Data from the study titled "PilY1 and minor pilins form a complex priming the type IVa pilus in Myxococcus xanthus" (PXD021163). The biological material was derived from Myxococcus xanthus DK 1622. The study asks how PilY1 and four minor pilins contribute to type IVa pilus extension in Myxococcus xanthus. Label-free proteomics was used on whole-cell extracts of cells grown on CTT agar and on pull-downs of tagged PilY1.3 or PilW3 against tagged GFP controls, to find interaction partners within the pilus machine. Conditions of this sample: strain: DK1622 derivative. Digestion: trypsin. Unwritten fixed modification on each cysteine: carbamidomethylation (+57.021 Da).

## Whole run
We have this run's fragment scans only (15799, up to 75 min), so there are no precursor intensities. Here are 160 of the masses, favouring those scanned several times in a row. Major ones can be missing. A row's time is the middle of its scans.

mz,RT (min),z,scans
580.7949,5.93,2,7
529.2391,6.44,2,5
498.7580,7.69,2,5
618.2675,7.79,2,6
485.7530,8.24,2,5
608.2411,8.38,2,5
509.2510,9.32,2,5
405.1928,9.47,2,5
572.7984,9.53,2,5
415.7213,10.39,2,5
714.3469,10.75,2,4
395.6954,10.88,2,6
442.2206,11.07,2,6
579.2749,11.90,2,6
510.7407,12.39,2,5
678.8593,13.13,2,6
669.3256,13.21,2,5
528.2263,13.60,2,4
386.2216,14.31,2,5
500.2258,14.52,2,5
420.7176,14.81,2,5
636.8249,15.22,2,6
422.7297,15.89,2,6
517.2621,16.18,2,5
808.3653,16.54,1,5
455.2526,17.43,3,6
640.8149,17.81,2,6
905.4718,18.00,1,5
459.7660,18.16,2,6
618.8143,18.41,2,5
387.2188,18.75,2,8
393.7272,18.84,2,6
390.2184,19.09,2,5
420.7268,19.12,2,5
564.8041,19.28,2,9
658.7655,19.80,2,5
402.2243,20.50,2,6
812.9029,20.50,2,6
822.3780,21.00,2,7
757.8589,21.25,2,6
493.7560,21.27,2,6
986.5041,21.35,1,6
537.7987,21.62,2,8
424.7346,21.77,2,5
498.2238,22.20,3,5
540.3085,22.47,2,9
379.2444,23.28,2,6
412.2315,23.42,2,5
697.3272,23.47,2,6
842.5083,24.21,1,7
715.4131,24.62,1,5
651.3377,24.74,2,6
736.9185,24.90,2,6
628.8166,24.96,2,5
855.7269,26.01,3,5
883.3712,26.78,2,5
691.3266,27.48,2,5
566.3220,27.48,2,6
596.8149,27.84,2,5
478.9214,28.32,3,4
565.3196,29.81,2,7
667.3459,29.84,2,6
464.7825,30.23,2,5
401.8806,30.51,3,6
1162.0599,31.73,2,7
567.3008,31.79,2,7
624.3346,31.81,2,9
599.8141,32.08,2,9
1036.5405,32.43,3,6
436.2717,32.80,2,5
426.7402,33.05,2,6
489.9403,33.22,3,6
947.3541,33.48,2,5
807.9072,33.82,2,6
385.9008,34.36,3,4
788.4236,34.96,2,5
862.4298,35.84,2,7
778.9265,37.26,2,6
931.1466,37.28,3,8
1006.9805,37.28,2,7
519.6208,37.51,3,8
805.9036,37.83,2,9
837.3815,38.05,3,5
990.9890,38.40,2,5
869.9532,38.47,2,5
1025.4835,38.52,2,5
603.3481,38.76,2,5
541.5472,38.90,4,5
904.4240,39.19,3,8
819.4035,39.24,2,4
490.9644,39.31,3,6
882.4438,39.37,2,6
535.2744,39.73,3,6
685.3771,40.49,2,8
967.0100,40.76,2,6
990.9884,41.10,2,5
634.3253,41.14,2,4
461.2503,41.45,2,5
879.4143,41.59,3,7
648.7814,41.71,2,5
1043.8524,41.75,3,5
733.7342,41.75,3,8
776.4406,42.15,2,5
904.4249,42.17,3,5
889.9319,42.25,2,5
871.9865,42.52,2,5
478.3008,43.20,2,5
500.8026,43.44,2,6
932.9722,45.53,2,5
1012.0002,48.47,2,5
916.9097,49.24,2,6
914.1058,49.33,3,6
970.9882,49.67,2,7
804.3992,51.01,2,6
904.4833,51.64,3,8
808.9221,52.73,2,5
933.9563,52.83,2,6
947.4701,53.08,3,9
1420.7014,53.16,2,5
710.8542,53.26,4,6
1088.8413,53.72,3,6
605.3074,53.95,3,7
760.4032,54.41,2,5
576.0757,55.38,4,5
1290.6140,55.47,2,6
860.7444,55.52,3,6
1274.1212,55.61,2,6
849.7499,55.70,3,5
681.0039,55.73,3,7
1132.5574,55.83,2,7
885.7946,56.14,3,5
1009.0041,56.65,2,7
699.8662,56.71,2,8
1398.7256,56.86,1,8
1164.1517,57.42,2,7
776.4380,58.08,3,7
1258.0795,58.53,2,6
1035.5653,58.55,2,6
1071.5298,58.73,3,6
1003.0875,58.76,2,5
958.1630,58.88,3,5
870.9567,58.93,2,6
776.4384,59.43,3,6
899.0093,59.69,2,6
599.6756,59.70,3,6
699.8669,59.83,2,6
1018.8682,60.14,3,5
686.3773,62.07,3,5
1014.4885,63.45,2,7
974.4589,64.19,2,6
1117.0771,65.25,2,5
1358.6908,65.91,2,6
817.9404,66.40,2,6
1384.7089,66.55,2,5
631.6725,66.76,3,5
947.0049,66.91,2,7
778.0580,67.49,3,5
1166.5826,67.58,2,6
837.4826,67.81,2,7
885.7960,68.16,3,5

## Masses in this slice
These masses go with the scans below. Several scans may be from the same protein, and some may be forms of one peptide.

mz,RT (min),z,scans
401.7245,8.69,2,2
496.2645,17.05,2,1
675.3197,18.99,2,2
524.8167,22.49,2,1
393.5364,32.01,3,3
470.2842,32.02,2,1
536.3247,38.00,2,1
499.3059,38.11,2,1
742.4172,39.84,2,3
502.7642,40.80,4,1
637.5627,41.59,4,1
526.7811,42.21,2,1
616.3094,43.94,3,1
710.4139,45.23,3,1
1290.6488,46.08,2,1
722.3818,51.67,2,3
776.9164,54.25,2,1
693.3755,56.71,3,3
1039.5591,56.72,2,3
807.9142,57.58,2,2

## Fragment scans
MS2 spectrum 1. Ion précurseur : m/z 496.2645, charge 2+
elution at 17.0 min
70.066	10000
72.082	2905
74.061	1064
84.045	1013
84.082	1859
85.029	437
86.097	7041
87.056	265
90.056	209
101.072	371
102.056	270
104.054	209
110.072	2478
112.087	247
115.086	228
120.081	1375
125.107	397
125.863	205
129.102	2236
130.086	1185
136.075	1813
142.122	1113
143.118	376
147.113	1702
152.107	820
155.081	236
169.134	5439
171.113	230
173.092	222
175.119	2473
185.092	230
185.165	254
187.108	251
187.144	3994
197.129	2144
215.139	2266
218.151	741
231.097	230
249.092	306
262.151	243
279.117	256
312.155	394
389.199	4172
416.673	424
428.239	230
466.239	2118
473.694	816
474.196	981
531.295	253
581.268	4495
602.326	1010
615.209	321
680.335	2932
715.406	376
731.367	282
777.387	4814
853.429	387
Fragment ions: y(1) = 175.119 | y(3) = 466.239 | y(4) = 581.268 | y(5) = 680.335 | y(6) = 777.387 | y(6)²⁺ = 389.199 | b(2) = 215.139 | b(2)-H2O = 197.129 | a(2) = 187.144 | internal PVD = 312.155 | imm(P) = 70.066 | imm(V) = 72.082 | imm(T) = 74.061 | imm(Q-NH3) = 84.045 | imm(L/I) = 86.097 | imm(Q) = 101.072 | imm(R-NH3) = 112.087 | imm(Y) = 136.075
Plausible peptides:
1) LTPVDYQR | confident, 99%
From: Uncharacterized protein (MXAN_4180, Q1D4R8)

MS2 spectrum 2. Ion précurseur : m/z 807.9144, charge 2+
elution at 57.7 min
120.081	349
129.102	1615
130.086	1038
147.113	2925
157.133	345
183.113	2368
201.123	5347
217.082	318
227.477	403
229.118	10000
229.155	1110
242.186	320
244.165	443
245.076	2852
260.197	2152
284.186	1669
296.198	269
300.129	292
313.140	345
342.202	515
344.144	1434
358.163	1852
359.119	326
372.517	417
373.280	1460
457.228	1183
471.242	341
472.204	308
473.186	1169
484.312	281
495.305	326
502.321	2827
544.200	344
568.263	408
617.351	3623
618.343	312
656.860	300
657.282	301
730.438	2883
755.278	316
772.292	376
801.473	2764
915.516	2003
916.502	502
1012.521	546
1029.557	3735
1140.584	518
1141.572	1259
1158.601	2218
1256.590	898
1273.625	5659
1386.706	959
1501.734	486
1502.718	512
Fragment ions: y(1) = 147.113 | y(2) = 260.197 | y(3) = 373.280 | y(4) = 502.321 | y(5) = 617.351 | y(6) = 730.438 | y(7) = 801.473 | y(8) = 915.516 | y(9) = 1029.557 | y(10) = 1158.601 | y(11) = 1273.625 | y(12) = 1386.706 | y(13) = 1501.734 | b(2) = 229.118 | b(3) = 342.202 | b(4) = 457.228 | y(1)-H2O = 129.102 | y(1)-NH3 = 130.086 | y(2)-H2O = 242.186 | y(4)-H2O = 484.312 | y(9)-NH3 = 1012.521 | y(10)-H2O = 1140.584 | y(10)-NH3 = 1141.572 | y(11)-NH3 = 1256.590 | b(5)-H2O = 568.263 | a(2) = 201.123 | internal DE-CO = 217.082 | internal DE = 245.076 | internal NNA = 300.129 | internal DID = 344.144 | internal IDE = 358.163 | internal DEN = 359.119 | internal LDEL = 471.242 | internal IDEN = 472.204 | internal DIDE = 473.186
Plausible peptides:
1) LDIDENNALDELLK | confident, 99%
From: Lipoprotein (MXAN_4747, Q1D364)

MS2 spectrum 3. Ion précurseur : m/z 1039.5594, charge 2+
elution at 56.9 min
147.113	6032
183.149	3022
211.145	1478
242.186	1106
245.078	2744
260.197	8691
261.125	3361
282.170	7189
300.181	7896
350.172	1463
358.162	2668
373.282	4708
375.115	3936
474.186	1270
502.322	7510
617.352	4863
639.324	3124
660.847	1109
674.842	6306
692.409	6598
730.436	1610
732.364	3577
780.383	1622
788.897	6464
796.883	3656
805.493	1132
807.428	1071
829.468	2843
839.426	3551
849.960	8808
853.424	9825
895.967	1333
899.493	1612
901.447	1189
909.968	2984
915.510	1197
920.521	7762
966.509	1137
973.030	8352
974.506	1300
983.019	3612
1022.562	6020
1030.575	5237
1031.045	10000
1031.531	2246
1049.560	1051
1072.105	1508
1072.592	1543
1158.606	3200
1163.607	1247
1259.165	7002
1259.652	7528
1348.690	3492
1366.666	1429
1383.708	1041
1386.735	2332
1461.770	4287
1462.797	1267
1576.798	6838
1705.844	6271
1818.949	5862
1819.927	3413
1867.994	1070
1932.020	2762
Compared with scan 2, this peptide measures about 463.29 Da heavier. The peaks in common include that scan's y(1), y(2), y(3), y(4), y(5), y(6), y(8) and y(10). Moved by the same mass: scan 2's b(2) to 692.409 (b(6) here), b(3) to 805.493 (b(7) here), b(4) to 920.521 (b(8) here).
Fragment ions: y(1) = 147.113 | y(2) = 260.197 | y(3) = 373.282 | y(4) = 502.322 | y(5) = 617.352 | y(6) = 730.436 | y(8) = 915.510 | y(10) = 1158.606 | y(16) = 1867.994 | y(17)²⁺ = 983.019 | b(2) = 211.145 | b(6) = 692.409 | b(7) = 805.493 | b(8) = 920.521 | b(9) = 1049.560 | b(10) = 1163.607 | b(11)²⁺ = 639.324 | b(12) = 1348.690 | b(12)²⁺ = 674.842 | b(13) = 1461.770 | b(14) = 1576.798 | b(14)²⁺ = 788.897 | b(15) = 1705.844 | b(15)²⁺ = 853.424 | b(16)²⁺ = 909.968 | b(17) = 1932.020 | b(17)²⁺ = 966.509 | y(2)-H2O = 242.186 | y(17)-NH3²⁺ = 974.506 | b(11)-H2O = 1259.652 | b(14)-NH3²⁺ = 780.383 | b(16)-NH3²⁺ = 901.447 | a(2) = 183.149 | parent-NH3²⁺ = 1031.045 | internal DE = 245.078 | internal IDE = 358.162
Plausible peptides:
1) LPPRLDIDENNALDELLK | confident, 99%
From: Lipoprotein (MXAN_4747, Q1D364)

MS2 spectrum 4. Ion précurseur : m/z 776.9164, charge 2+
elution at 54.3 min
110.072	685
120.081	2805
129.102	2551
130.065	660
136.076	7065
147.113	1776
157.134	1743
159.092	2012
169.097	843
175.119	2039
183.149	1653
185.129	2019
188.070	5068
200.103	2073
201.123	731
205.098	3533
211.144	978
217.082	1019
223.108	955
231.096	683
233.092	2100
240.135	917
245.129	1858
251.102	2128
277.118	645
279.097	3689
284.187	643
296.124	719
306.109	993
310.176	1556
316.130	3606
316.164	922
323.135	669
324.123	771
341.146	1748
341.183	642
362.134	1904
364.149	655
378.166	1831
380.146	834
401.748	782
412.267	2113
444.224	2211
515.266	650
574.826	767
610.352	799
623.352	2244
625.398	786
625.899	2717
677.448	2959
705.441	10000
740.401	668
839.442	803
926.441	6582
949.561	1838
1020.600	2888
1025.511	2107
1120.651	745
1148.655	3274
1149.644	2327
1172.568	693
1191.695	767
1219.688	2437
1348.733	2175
Fragment ions: y(1) = 205.098 | b(2) = 185.129 | b(4) = 412.267 | b(7) = 705.441 | b(8)²⁺ = 401.748 | b(9) = 949.561 | b(10) = 1020.600 | b(11) = 1148.655 | b(11)²⁺ = 574.826 | b(12) = 1219.688 | b(12)²⁺ = 610.352 | b(13) = 1348.733 | y(2)-H2O = 316.130 | a(2) = 157.134 | a(7) = 677.448 | a(12) = 1191.695 | internal PFA = 316.164 | internal PFAQ = 444.224 | imm(F) = 120.081 | imm(W) = 159.092
Plausible peptides:
1) ALARPPVPFAQAEW | confident, 99%
From: Patatin-like phospholipase family protein (MXAN_1969, Q1DAW9)

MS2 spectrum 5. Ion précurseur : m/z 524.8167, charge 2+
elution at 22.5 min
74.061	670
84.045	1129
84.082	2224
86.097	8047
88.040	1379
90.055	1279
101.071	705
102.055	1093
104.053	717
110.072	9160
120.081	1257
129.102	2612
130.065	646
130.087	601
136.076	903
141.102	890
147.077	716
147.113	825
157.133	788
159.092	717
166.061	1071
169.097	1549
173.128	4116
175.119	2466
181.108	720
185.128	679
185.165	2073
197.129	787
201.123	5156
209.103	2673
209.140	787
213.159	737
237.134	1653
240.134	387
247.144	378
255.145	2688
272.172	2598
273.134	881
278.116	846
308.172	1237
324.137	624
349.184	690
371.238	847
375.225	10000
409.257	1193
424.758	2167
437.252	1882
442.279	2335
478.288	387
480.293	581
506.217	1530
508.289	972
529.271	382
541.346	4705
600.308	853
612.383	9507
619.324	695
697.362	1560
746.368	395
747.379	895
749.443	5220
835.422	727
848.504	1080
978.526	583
Fragment ions: y(1) = 175.119 | y(2) = 272.172 | y(3) = 371.238 | y(4) = 442.279 | y(5) = 541.346 | y(6) = 612.383 | y(7) = 749.443 | y(7)²⁺ = 375.225 | y(8) = 848.504 | y(8)²⁺ = 424.758 | b(2) = 201.123 | b(4) = 437.252 | b(5) = 508.289 | y(2)-NH3 = 255.145 | a(2) = 173.128 | a(4) = 409.257 | a(5) = 480.293 | internal HA-CO = 181.108 | internal LV-CO = 185.165 | internal VP = 197.129 | internal HA = 209.103 | internal VH-CO = 209.140 | internal LV = 213.159 | internal VH = 237.134 | internal VHA = 308.172 | imm(L/I) = 86.097 | imm(H) = 110.072
Plausible peptides:
1) SLVHAVAVPR | confident, 99%
From: Polysaccharide deacetylase domain protein (MXAN_1945, Q1DAZ0)

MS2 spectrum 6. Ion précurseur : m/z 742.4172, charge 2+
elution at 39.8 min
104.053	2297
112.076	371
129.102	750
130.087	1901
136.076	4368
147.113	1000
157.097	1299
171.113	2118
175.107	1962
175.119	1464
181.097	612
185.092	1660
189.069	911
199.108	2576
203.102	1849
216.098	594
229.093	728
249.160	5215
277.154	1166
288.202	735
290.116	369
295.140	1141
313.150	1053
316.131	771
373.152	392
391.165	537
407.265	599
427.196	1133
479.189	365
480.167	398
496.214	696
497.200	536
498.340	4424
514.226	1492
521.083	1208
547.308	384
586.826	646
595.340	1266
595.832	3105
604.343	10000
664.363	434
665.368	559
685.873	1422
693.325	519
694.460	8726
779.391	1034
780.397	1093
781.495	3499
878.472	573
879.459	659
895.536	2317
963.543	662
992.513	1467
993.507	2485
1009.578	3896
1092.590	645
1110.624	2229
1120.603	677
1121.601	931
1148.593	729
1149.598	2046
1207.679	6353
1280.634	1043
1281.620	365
Fragment ions: y(1) = 175.119 | y(2) = 288.202 | y(4) = 498.340 | y(6) = 694.460 | y(7) = 781.495 | y(8) = 895.536 | y(9) = 1009.578 | y(10) = 1110.624 | y(11) = 1207.679 | y(11)²⁺ = 604.343 | y(12)²⁺ = 685.873 | b(2) = 277.154 | y(10)-NH3²⁺ = 547.308 | y(11)-H2O²⁺ = 595.340 | y(11)-NH3²⁺ = 595.832 | a(2) = 249.160 | internal SP-CO = 157.097 | internal PT-CO = 171.113 | internal PT-H2O = 181.097 | internal SP = 185.092 | internal PT = 199.108 | internal TN = 216.098 | internal NN = 229.093 | internal PTN-H2O = 295.140 | internal PTN = 313.150 | internal PVPI = 407.265 | internal PTNN = 427.196 | internal PTNNS = 514.226 | imm(Y) = 136.076
Plausible peptides:
1) IYPTNNSPVPIIR | confident, 99%
From: Lipoprotein (MXAN_4747, Q1D364)

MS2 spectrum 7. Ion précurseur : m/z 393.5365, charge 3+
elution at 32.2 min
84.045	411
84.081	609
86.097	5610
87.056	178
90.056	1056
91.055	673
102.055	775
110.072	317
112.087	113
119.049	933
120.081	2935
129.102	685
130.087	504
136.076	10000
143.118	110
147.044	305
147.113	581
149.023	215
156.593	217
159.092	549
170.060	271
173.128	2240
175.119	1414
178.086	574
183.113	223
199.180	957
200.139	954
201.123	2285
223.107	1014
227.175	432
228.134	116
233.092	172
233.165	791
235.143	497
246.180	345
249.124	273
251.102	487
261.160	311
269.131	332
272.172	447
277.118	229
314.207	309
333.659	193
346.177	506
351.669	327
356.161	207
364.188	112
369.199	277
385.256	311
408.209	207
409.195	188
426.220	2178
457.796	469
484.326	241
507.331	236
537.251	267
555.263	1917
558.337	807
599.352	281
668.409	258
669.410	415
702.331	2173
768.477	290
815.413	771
Fragment ions: y(1) = 175.119 | y(2)²⁺ = 156.593 | y(3) = 369.199 | y(4) = 426.220 | y(5) = 555.263 | y(6) = 702.331 | y(6)²⁺ = 351.669 | y(7) = 815.413 | y(7)²⁺ = 408.209 | b(2) = 251.102 | b(3) = 364.188 | y(4)-NH3 = 409.195 | y(5)-H2O = 537.251 | y(5)-H2O²⁺ = 269.131 | b(2)-H2O = 233.092 | b(3)-H2O = 346.177 | a(2) = 223.107 | internal SL-CO = 173.128 | internal SL-H2O = 183.113 | internal LL-CO = 199.180 | internal SL = 201.123 | internal LL = 227.175 | internal LF-CO = 233.165 | internal FE-CO = 249.124 | internal LF = 261.160 | internal FE = 277.118 | internal SLL = 314.207 | imm(E-H2O) = 84.045 | imm(L/I) = 86.097 | imm(E) = 102.055 | imm(H) = 110.072 | imm(R-NH3) = 112.087 | imm(F) = 120.081 | imm(Y) = 136.076
Plausible peptides:
1) YSLLFEGGHR | confident, 99%
From: Lipoprotein (MXAN_4747, Q1D364)

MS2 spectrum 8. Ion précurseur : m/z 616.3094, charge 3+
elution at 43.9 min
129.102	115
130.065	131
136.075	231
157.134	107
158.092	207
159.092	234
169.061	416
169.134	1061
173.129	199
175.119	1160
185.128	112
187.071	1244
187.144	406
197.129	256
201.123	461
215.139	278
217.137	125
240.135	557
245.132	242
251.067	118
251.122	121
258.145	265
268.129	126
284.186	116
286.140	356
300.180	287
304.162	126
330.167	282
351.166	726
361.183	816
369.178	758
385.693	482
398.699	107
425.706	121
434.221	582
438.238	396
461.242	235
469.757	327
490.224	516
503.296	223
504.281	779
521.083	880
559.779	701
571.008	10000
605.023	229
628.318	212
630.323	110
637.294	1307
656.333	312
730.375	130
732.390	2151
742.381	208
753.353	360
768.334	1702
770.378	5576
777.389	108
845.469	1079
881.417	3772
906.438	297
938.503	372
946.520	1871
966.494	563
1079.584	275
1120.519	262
Fragment ions: y(1) = 175.119 | y(2) = 304.162 | y(3) = 361.183 | y(4) = 490.224 | y(5) = 637.294 | y(6) = 768.334 | y(7) = 881.417 | b(6) = 656.333 | b(7) = 770.378 | b(7)²⁺ = 385.693 | b(8)²⁺ = 434.221 | b(9) = 966.494 | b(10) = 1079.584 | y(1)-NH3 = 158.092 | b(7)-NH3 = 753.353 | b(8)-NH3²⁺ = 425.706 | a(7) = 742.381 | a(9) = 938.503
Plausible peptides:
1) AAIRDENPVLMFEGER | tentative, 50%
2) AAIRDENPVIMFEGER | tentative, 50%
Leucine and isoleucine cannot be told apart here.
From: Pyruvate dehydrogenase complex, E1 component, pyruvate dehydrogenase, beta subunit (pdhB, Q1D8Y7)

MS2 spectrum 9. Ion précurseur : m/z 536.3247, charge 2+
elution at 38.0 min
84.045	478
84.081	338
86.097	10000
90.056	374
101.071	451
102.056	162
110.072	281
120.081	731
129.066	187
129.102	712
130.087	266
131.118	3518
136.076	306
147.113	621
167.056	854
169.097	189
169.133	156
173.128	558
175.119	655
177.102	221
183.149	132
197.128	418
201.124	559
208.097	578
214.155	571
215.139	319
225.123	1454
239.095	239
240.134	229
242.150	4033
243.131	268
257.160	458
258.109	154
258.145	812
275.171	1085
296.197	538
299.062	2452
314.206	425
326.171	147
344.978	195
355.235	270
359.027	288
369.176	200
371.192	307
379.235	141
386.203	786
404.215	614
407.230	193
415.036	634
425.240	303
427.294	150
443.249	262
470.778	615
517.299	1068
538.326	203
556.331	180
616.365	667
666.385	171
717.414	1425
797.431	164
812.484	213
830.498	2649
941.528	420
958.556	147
Fragment ions: y(1) = 147.113 | y(2) = 275.171 | y(3) = 404.215 | y(4) = 517.299 | y(5) = 616.365 | y(6) = 717.414 | y(7) = 830.498 | y(8) = 958.556 | b(2) = 242.150 | b(3) = 355.235 | y(1)-H2O = 129.102 | y(1)-NH3 = 130.087 | y(2)-H2O = 257.160 | y(2)-NH3 = 258.145 | y(3)-H2O = 386.203 | y(7)-H2O = 812.484 | y(8)-NH3 = 941.528 | y(8)-H2O²⁺ = 470.778 | b(2)-NH3 = 225.123 | b(5)-NH3 = 538.326 | a(2) = 214.155 | internal TV-CO = 173.128 | internal LT-H2O = 197.128 | internal TV = 201.124 | internal LT = 215.139 | internal LE = 243.131 | internal EQ = 258.109 | internal LTV-H2O = 296.197 | internal LTV = 314.206 | internal LEQ = 371.192 | internal LTVL = 427.294 | internal TVLE = 443.249 | imm(E-H2O) = 84.045 | imm(K-NH3) = 84.081 | imm(L/I) = 86.097 | imm(Q) = 101.071 | imm(E) = 102.056
Plausible peptides:
1) LQLTVLEQK | confident, 99%
From: Patatin-like phospholipase family protein (MXAN_1969, Q1DAW9)

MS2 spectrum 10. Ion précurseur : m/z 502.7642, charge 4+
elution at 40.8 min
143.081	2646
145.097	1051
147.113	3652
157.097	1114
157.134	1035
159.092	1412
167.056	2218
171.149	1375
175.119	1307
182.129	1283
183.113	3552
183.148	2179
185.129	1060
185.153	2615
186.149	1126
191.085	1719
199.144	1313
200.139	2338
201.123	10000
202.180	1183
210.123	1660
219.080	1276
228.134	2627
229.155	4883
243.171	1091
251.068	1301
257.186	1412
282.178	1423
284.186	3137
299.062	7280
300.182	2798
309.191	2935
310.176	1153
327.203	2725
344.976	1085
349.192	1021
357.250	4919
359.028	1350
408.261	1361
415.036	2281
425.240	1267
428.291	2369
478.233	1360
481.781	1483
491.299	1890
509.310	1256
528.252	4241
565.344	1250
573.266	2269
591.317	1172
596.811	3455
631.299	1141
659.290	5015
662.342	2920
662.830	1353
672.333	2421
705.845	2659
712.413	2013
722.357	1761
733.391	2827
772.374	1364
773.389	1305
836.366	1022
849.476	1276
Fragment ions: y(1) = 147.113 | y(3) = 357.250 | y(4) = 428.291 | y(5) = 565.344 | y(6) = 712.413 | y(7) = 849.476 | y(7)²⁺ = 425.240 | y(8)²⁺ = 481.781 | y(10)²⁺ = 596.811 | y(12)²⁺ = 705.845 | b(2) = 228.134 | b(3) = 327.203 | b(13)²⁺ = 722.357 | y(2)-NH3 = 243.171 | b(2)-H2O = 210.123 | b(3)-H2O = 309.191 | b(3)-NH3 = 310.176 | b(4)-H2O = 408.261 | b(5)-H2O = 509.310 | a(2) = 200.139
Plausible peptides:
1) QVVVTASMDDLHFHAPIK | confident, 99%
From: Thioesterase domain protein (MXAN_2590, Q1D964)

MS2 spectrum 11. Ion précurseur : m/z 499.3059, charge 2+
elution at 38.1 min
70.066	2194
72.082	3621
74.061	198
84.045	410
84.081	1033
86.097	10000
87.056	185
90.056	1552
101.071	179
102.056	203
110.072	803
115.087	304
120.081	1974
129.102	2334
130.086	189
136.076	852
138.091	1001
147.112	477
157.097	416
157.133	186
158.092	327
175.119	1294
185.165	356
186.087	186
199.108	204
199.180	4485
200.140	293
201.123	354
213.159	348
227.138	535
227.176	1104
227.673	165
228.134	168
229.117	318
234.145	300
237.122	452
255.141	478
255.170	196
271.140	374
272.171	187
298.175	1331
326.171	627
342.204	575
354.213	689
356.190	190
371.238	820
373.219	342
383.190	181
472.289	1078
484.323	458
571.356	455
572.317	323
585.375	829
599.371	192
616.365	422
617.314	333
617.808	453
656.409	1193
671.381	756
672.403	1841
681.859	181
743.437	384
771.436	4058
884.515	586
Fragment ions: y(1) = 175.119 | y(3) = 371.238 | y(4) = 484.323 | y(5) = 585.375 | y(6) = 656.409 | y(7) = 771.436 | y(8) = 884.515 | b(2) = 227.176 | b(3) = 342.204 | y(1)-NH3 = 158.092 | y(3)-NH3 = 354.213 | a(2) = 199.180 | internal LD-CO = 201.123 | internal LD = 229.117 | imm(P) = 70.066 | imm(V) = 72.082 | imm(T) = 74.061 | imm(L/I) = 86.097
Plausible peptides:
1) LLDATLPVR | confident, 99%
From: Patatin-like phospholipase family protein (MXAN_1969, Q1DAW9)

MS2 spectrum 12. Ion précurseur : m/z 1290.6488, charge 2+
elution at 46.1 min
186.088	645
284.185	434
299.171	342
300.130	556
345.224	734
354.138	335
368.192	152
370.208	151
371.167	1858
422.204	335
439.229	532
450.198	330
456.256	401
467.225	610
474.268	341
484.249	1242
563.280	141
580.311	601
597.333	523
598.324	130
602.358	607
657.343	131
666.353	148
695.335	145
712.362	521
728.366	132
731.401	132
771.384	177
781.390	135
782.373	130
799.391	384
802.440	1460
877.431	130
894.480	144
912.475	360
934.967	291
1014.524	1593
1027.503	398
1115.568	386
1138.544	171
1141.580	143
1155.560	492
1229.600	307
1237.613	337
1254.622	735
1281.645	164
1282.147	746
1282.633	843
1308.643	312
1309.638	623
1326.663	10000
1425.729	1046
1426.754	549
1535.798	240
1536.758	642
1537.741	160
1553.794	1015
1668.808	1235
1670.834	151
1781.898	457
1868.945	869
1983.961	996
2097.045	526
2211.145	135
Fragment ions: y(3) = 345.224 | y(4) = 474.268 | y(5) = 602.358 | y(6) = 731.401 | y(7) = 802.440 | y(9) = 1014.524 | y(10) = 1115.568 | y(11) = 1229.600 | y(12) = 1326.663 | y(13) = 1425.729 | y(14) = 1553.794 | y(15) = 1668.808 | y(16) = 1781.898 | y(17) = 1868.945 | y(17)²⁺ = 934.967 | y(18) = 1983.961 | y(19) = 2097.045 | b(2) = 186.088 | b(3) = 300.130 | b(4) = 371.167 | b(5) = 484.249 | b(6) = 597.333 | b(7) = 712.362 | b(8) = 799.391 | b(9) = 912.475 | b(10) = 1027.503 | b(11) = 1155.560 | b(12) = 1254.622 | y(4)-H2O = 456.256 | y(12)-H2O = 1308.643 | y(12)-NH3 = 1309.638 | y(14)-NH3 = 1536.758 | b(4)-NH3 = 354.138 | b(5)-NH3 = 467.225 | b(6)-NH3 = 580.311 | b(7)-NH3 = 695.335 | b(8)-H2O = 781.390 | b(8)-NH3 = 782.373 | b(11)-NH3 = 1138.544 | b(12)-NH3 = 1237.613 | parent-H2O²⁺ = 1281.645 | parent-NH3²⁺ = 1282.147 | internal NAL = 299.171 | internal ANAL = 370.208 | internal QVPN = 439.229
Plausible peptides:
1) NANALLDSLDQVPNTPDAEKEGLR | confident, 99%
From: Lipoprotein (MXAN_4747, Q1D364)

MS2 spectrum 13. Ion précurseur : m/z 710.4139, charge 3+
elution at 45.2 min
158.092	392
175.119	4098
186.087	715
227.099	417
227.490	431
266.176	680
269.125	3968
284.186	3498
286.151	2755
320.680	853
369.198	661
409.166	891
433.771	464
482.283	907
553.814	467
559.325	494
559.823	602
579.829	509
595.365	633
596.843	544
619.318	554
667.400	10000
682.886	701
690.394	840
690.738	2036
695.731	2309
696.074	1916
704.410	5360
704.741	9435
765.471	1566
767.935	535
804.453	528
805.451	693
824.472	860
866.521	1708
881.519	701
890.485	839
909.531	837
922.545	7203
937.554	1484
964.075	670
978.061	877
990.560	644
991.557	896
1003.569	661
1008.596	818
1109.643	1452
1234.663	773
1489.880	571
Fragment ions: y(1) = 175.119 | y(3) = 369.198 | y(4) = 482.283 | y(5) = 595.365 | y(7) = 765.471 | y(8) = 866.521 | y(9) = 937.554 | y(10) = 1008.596 | y(11) = 1109.643 | y(15) = 1489.880 | y(18)²⁺ = 922.545 | y(19)³⁺ = 667.400 | b(2) = 286.151 | b(5)²⁺ = 320.680 | b(11)²⁺ = 596.843 | b(13)²⁺ = 682.886 | b(15)²⁺ = 767.935 | b(16)²⁺ = 824.472 | b(18)²⁺ = 909.531 | b(19)²⁺ = 978.061 | y(1)-NH3 = 158.092 | y(10)-NH3 = 991.557 | b(2)-NH3 = 269.125 | b(8)-NH3 = 890.485 | b(9)-NH3 = 1003.569 | parent-H2O³⁺ = 704.410 | parent-NH3³⁺ = 704.741
Plausible peptides:
1) ERPTRPAVLTAATGLLLGHR | confident, 99%
From: Lipoprotein (MXAN_4747, Q1D364)

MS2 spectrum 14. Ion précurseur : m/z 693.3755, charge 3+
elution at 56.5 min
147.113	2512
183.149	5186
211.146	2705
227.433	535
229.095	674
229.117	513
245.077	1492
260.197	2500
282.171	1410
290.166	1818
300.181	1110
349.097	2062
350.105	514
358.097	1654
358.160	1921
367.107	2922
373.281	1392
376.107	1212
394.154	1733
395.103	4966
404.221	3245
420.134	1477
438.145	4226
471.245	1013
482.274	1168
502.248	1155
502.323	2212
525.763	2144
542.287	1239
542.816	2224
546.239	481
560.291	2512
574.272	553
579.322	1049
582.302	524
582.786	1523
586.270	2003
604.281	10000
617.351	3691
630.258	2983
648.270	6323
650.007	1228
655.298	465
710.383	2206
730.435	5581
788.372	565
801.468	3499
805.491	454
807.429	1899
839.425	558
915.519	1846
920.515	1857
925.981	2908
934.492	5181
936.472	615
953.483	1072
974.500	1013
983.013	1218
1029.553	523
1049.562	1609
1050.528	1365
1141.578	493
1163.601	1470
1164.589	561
The same neutral mass as scan 3, at another charge and at about the same time. Shared peaks include scan 3's y(1), y(2), y(3), y(4), y(5), y(6), y(8) and y(17)²⁺.
Fragment ions: y(1) = 147.113 | y(2) = 260.197 | y(3) = 373.281 | y(4) = 502.323 | y(5) = 617.351 | y(6) = 730.435 | y(7) = 801.468 | y(8) = 915.519 | y(9) = 1029.553 | y(16)²⁺ = 934.492 | y(17)²⁺ = 983.013 | b(2) = 211.146 | b(7) = 805.491 | b(8) = 920.515 | b(9) = 1049.562 | b(10) = 1163.601 | b(10)²⁺ = 582.302 | y(10)-NH3 = 1141.578 | y(16)-NH3²⁺ = 925.981 | y(17)-NH3²⁺ = 974.500 | a(2) = 183.149 | internal IDE = 358.160 | internal LDEL = 471.245 | internal PRLD = 482.274 | internal PPRLD = 579.322 | internal PRLDID = 710.383
Plausible peptides:
1) LPPRLDIDENNALDELLK | confident, 98%
From: Lipoprotein (MXAN_4747, Q1D364)

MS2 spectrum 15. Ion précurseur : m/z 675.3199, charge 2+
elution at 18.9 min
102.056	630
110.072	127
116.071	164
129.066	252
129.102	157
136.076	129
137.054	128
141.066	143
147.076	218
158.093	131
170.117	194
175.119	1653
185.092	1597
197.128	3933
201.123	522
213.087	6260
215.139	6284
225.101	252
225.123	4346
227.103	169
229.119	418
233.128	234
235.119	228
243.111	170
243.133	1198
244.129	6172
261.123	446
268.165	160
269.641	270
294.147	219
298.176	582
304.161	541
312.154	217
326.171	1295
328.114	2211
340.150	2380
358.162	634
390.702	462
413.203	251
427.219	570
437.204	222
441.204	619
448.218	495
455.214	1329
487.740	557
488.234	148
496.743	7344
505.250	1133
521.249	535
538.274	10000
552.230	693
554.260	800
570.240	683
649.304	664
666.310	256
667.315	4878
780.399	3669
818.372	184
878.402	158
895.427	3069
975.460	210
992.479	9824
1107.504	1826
Fragment ions: y(1) = 175.119 | y(2) = 304.161 | y(4) = 538.274 | y(5) = 667.315 | y(6) = 780.399 | y(6)²⁺ = 390.702 | y(7) = 895.427 | y(7)²⁺ = 448.218 | y(8) = 992.479 | y(8)²⁺ = 496.743 | y(9) = 1107.504 | y(9)²⁺ = 554.260 | b(2) = 243.133 | b(3) = 358.162 | b(4) = 455.214 | b(5) = 570.240 | y(1)-NH3 = 158.093 | y(4)-NH3 = 521.249 | y(5)-H2O = 649.304 | y(7)-NH3 = 878.402 | y(8)-NH3 = 975.460 | y(8)-H2O²⁺ = 487.740 | y(8)-NH3²⁺ = 488.234 | b(2)-H2O = 225.123 | b(3)-H2O = 340.150 | b(4)-H2O = 437.204 | b(5)-H2O = 552.230 | a(1) = 102.056 | a(2) = 215.139 | a(4) = 427.219 | parent-H2O²⁺ = 666.310 | internal DP-CO = 185.092 | internal LD-CO = 201.123 | internal DP = 213.087 | internal EP = 227.103 | internal LD = 229.119 | internal PH = 235.119 | internal LDP = 326.171 | internal DPD = 328.114 | imm(H) = 110.072
Plausible peptides:
1) ELDPDIEPHER | confident, 99%
From: Lipoprotein (MXAN_4747, Q1D364)

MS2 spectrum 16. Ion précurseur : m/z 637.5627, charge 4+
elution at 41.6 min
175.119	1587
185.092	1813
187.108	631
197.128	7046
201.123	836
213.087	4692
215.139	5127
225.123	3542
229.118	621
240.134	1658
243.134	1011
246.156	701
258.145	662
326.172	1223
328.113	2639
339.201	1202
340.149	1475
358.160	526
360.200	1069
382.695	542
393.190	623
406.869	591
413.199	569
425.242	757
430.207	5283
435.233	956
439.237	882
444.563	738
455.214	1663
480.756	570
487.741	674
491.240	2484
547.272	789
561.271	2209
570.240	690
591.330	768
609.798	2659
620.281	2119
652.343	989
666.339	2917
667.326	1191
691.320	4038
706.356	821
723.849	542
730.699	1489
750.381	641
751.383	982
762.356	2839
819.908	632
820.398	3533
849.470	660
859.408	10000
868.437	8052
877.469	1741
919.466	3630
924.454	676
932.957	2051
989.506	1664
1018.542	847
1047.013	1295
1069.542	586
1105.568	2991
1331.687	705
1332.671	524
Compared with scan 15, the neutral mass is about 1197.60 Da heavier. The peaks in common include that scan's b(2), b(3), b(4), b(5) and y(1). Moved by the same mass, divided by the ion's charge: scan 15's y(6)²⁺ to 989.506 (y(17)²⁺ here), y(7)²⁺ to 1047.013 (y(18)²⁺ here).
Fragment ions: y(1) = 175.119 | y(2) = 246.156 | y(3) = 360.200 | y(4) = 491.240 | y(5) = 620.281 | y(6) = 691.320 | y(7) = 762.356 | y(8) = 859.408 | y(8)²⁺ = 430.207 | y(10) = 1069.542 | y(13)²⁺ = 751.383 | y(14)²⁺ = 819.908 | y(15)²⁺ = 868.437 | y(16)²⁺ = 932.957 | y(17)²⁺ = 989.506 | y(18)²⁺ = 1047.013 | y(19)³⁺ = 730.699 | b(2) = 243.134 | b(3) = 358.160 | b(4) = 455.214 | b(5) = 570.240 | y(16)-NH3²⁺ = 924.454 | b(2)-H2O = 225.123 | b(3)-H2O = 340.149 | a(2) = 215.139 | internal DP-CO = 185.092 | internal LD-CO = 201.123 | internal DP = 213.087 | internal LD = 229.118 | internal PAA = 240.134 | internal LDP = 326.172 | internal DPD = 328.113 | internal PHERF = 667.326
Plausible peptides:
1) ELDPDIEPHERFPIPAAEMNAR | confident, 99%
From: Lipoprotein (MXAN_4747, Q1D364)
Probably mixed in: AVSVVNDLMTAR, 2+, precursor 638.34. Ions: b(3) = 258.145 | y(5) = 591.330 | y(6) = 706.356 | y(7) = 820.398 | y(8) = 919.466 | y(10) = 1105.568

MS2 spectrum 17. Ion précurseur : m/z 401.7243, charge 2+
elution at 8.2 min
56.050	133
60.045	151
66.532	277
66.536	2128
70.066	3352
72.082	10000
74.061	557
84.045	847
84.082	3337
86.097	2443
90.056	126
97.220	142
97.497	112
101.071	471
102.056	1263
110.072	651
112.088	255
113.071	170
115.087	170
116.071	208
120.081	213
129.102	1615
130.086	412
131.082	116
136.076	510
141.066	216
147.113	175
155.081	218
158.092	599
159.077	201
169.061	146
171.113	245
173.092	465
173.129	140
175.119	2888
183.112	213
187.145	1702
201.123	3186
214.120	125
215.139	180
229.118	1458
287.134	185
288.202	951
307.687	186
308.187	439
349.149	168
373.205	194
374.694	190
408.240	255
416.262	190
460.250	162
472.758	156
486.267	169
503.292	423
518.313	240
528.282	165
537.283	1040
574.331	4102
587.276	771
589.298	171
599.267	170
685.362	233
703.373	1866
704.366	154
Fragment ions: y(1) = 175.119 | y(2) = 288.202 | y(4) = 503.292 | y(5) = 574.331 | y(6) = 703.373 | b(2) = 229.118 | y(1)-NH3 = 158.092 | y(4)-NH3 = 486.267 | y(6)-H2O = 685.362 | a(2) = 201.123 | internal TL-CO = 187.145 | internal TL = 215.139 | internal ANT = 287.134 | imm(V) = 72.082 | imm(T) = 74.061 | imm(E-H2O) = 84.045 | imm(L/I) = 86.097 | imm(E) = 102.056 | imm(R-NH3) = 112.088
Plausible peptides:
1) VEANTLR | confident, 98%
From: Uncharacterized protein (MXAN_7460, Q1CVK8)

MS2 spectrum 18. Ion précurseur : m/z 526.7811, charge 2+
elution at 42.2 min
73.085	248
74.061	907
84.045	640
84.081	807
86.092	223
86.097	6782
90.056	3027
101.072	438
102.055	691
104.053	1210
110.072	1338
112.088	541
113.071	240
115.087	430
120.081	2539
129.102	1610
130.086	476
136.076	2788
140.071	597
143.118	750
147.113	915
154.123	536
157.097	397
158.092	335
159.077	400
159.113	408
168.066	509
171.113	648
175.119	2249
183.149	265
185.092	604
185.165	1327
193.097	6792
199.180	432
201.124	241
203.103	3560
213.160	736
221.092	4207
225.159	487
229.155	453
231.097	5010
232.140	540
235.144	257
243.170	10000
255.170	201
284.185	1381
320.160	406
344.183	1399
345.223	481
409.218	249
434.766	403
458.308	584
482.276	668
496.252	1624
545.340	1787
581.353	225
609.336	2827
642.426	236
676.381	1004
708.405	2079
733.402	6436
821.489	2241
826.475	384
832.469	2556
Fragment ions: y(1) = 175.119 | y(2) = 232.140 | y(3) = 345.223 | y(4) = 458.308 | y(5) = 545.340 | y(6) = 676.381 | y(7) = 733.402 | y(8) = 832.469 | b(2) = 221.092 | b(3) = 320.160 | y(1)-NH3 = 158.092 | a(2) = 193.097 | internal VG-CO = 129.102 | internal LG-CO = 143.118 | internal VG = 157.097 | internal LG = 171.113 | internal SL = 201.124 | imm(L/I) = 86.097 | imm(M) = 104.053 | imm(R-NH3) = 112.088 | imm(Y) = 136.076
Plausible peptides:
1) GYVGMSLLGR | confident, 99%
From: DUF2147 domain-containing protein (MXAN_2208, Q1DA93)

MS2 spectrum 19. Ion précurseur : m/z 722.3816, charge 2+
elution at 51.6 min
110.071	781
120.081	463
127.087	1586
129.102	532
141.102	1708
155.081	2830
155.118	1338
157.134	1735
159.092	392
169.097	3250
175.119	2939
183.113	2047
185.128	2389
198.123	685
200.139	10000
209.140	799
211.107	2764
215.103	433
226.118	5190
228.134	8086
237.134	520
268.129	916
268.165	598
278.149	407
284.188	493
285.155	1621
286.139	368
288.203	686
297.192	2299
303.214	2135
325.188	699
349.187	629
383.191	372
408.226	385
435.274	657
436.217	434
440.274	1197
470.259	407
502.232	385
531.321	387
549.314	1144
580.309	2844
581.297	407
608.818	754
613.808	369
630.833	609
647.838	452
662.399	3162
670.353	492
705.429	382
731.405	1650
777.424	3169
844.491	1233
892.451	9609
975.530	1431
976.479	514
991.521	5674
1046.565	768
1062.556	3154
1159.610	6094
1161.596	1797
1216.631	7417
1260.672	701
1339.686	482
Fragment ions: y(1) = 175.119 | y(2) = 288.203 | y(3) = 435.274 | y(4) = 549.314 | y(5) = 662.399 | y(6) = 777.424 | y(7) = 892.451 | y(8) = 991.521 | y(9) = 1062.556 | y(10) = 1159.610 | y(10)²⁺ = 580.309 | y(11) = 1216.631 | y(11)²⁺ = 608.818 | b(2) = 228.134 | b(3) = 285.155 | b(2)-NH3 = 211.107 | b(3)-NH3 = 268.129 | b(5)-NH3 = 436.217 | a(2) = 200.139 | internal GP-CO = 127.087 | internal PA-CO = 141.102 | internal GP = 155.081 | internal PA = 169.097 | internal VD = 215.103 | internal GPA = 226.118 | internal LGP = 268.165 | internal AVD = 286.139 | internal GPAV = 325.188 | internal PAVD = 383.191 | imm(F) = 120.081
Plausible peptides:
1) NLGPAVDDLNFIR | confident, 99%
From: Lipoprotein (MXAN_4747, Q1D364)

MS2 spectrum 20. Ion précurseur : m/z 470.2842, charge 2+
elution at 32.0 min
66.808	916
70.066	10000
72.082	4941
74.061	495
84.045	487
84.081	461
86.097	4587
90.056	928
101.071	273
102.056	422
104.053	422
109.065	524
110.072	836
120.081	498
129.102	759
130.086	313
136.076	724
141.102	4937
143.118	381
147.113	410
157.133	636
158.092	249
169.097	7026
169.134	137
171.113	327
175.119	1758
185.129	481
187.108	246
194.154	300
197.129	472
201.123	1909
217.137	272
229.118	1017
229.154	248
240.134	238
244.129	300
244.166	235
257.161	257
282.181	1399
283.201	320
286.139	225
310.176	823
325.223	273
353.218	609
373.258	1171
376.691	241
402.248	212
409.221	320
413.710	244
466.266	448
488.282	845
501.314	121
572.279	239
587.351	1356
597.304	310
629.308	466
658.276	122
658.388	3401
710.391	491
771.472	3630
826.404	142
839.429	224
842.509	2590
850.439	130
Fragment ions: y(1) = 175.119 | y(3) = 373.258 | y(4) = 488.282 | y(5) = 587.351 | y(6) = 658.388 | y(7) = 771.472 | y(8) = 842.509 | b(2) = 169.097 | b(3) = 282.181 | b(4) = 353.218 | y(1)-NH3 = 158.092 | y(2)-NH3 = 257.161 | a(2) = 141.102 | a(4) = 325.223 | internal AV-CO = 143.118 | internal AL-CO = 157.133 | internal AV = 171.113 | internal AL = 185.129 | internal AVD = 286.139 | imm(P) = 70.066 | imm(V) = 72.082 | imm(L/I) = 86.097
Plausible peptides:
1) PALAVDVVR | fairly confident, 90%

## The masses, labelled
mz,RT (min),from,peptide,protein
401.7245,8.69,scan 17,VEANTLR,Uncharacterized protein (Q1CVK8)
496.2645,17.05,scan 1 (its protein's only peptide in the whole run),LTPVDYQR,Uncharacterized protein (Q1D4R8) (rests on one peptide)
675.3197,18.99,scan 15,ELDPDIEPHER,Lipoprotein (Q1D364)
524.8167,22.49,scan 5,SLVHAVAVPR,Polysaccharide deacetylase domain protein (Q1DAZ0)
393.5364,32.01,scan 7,YSLLFEGGHR,Lipoprotein (Q1D364)
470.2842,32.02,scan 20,PALAVDVVR,-
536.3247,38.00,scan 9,LQLTVLEQK,Patatin-like phospholipase family protein (Q1DAW9)
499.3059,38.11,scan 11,LLDATLPVR,Patatin-like phospholipase family protein (Q1DAW9)
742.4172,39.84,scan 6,IYPTNNSPVPIIR,Lipoprotein (Q1D364)
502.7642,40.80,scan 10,QVVVTASMDDLHFHAPIK,Thioesterase domain protein (Q1D964)
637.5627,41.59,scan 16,ELDPDIEPHERFPIPAAEMNAR,Lipoprotein (Q1D364)
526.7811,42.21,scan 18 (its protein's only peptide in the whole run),GYVGMSLLGR,DUF2147 domain-containing protein (Q1DA93) (rests on one peptide)
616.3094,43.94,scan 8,AAIRDENPVLMFEGER (I or L uncertain),pdhB
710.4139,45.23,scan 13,ERPTRPAVLTAATGLLLGHR,Lipoprotein (Q1D364)
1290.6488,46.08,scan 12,NANALLDSLDQVPNTPDAEKEGLR,Lipoprotein (Q1D364)
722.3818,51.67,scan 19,NLGPAVDDLNFIR,Lipoprotein (Q1D364)
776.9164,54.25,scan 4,ALARPPVPFAQAEW,Patatin-like phospholipase family protein (Q1DAW9)
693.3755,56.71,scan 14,LPPRLDIDENNALDELLK,Lipoprotein (Q1D364)
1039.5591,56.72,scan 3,LPPRLDIDENNALDELLK,Lipoprotein (Q1D364)
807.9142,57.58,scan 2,LDIDENNALDELLK,Lipoprotein (Q1D364)

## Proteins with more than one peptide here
- Scans 2, 3, 6, 7, 12, 13, 14, 15, 16 and 19: 9 peptides of Lipoprotein (MXAN_4747, Q1D364). These scans cover residues 40-59, 119-142, 332-344, 361-373, 379-396, 400-409 and 425-446 of its 447 residues.
- Scans 4, 9 and 11: 3 peptides of Patatin-like phospholipase family protein (MXAN_1969, Q1DAW9). These scans cover residues 142-150, 266-274 and 310-323 of its 323 residues.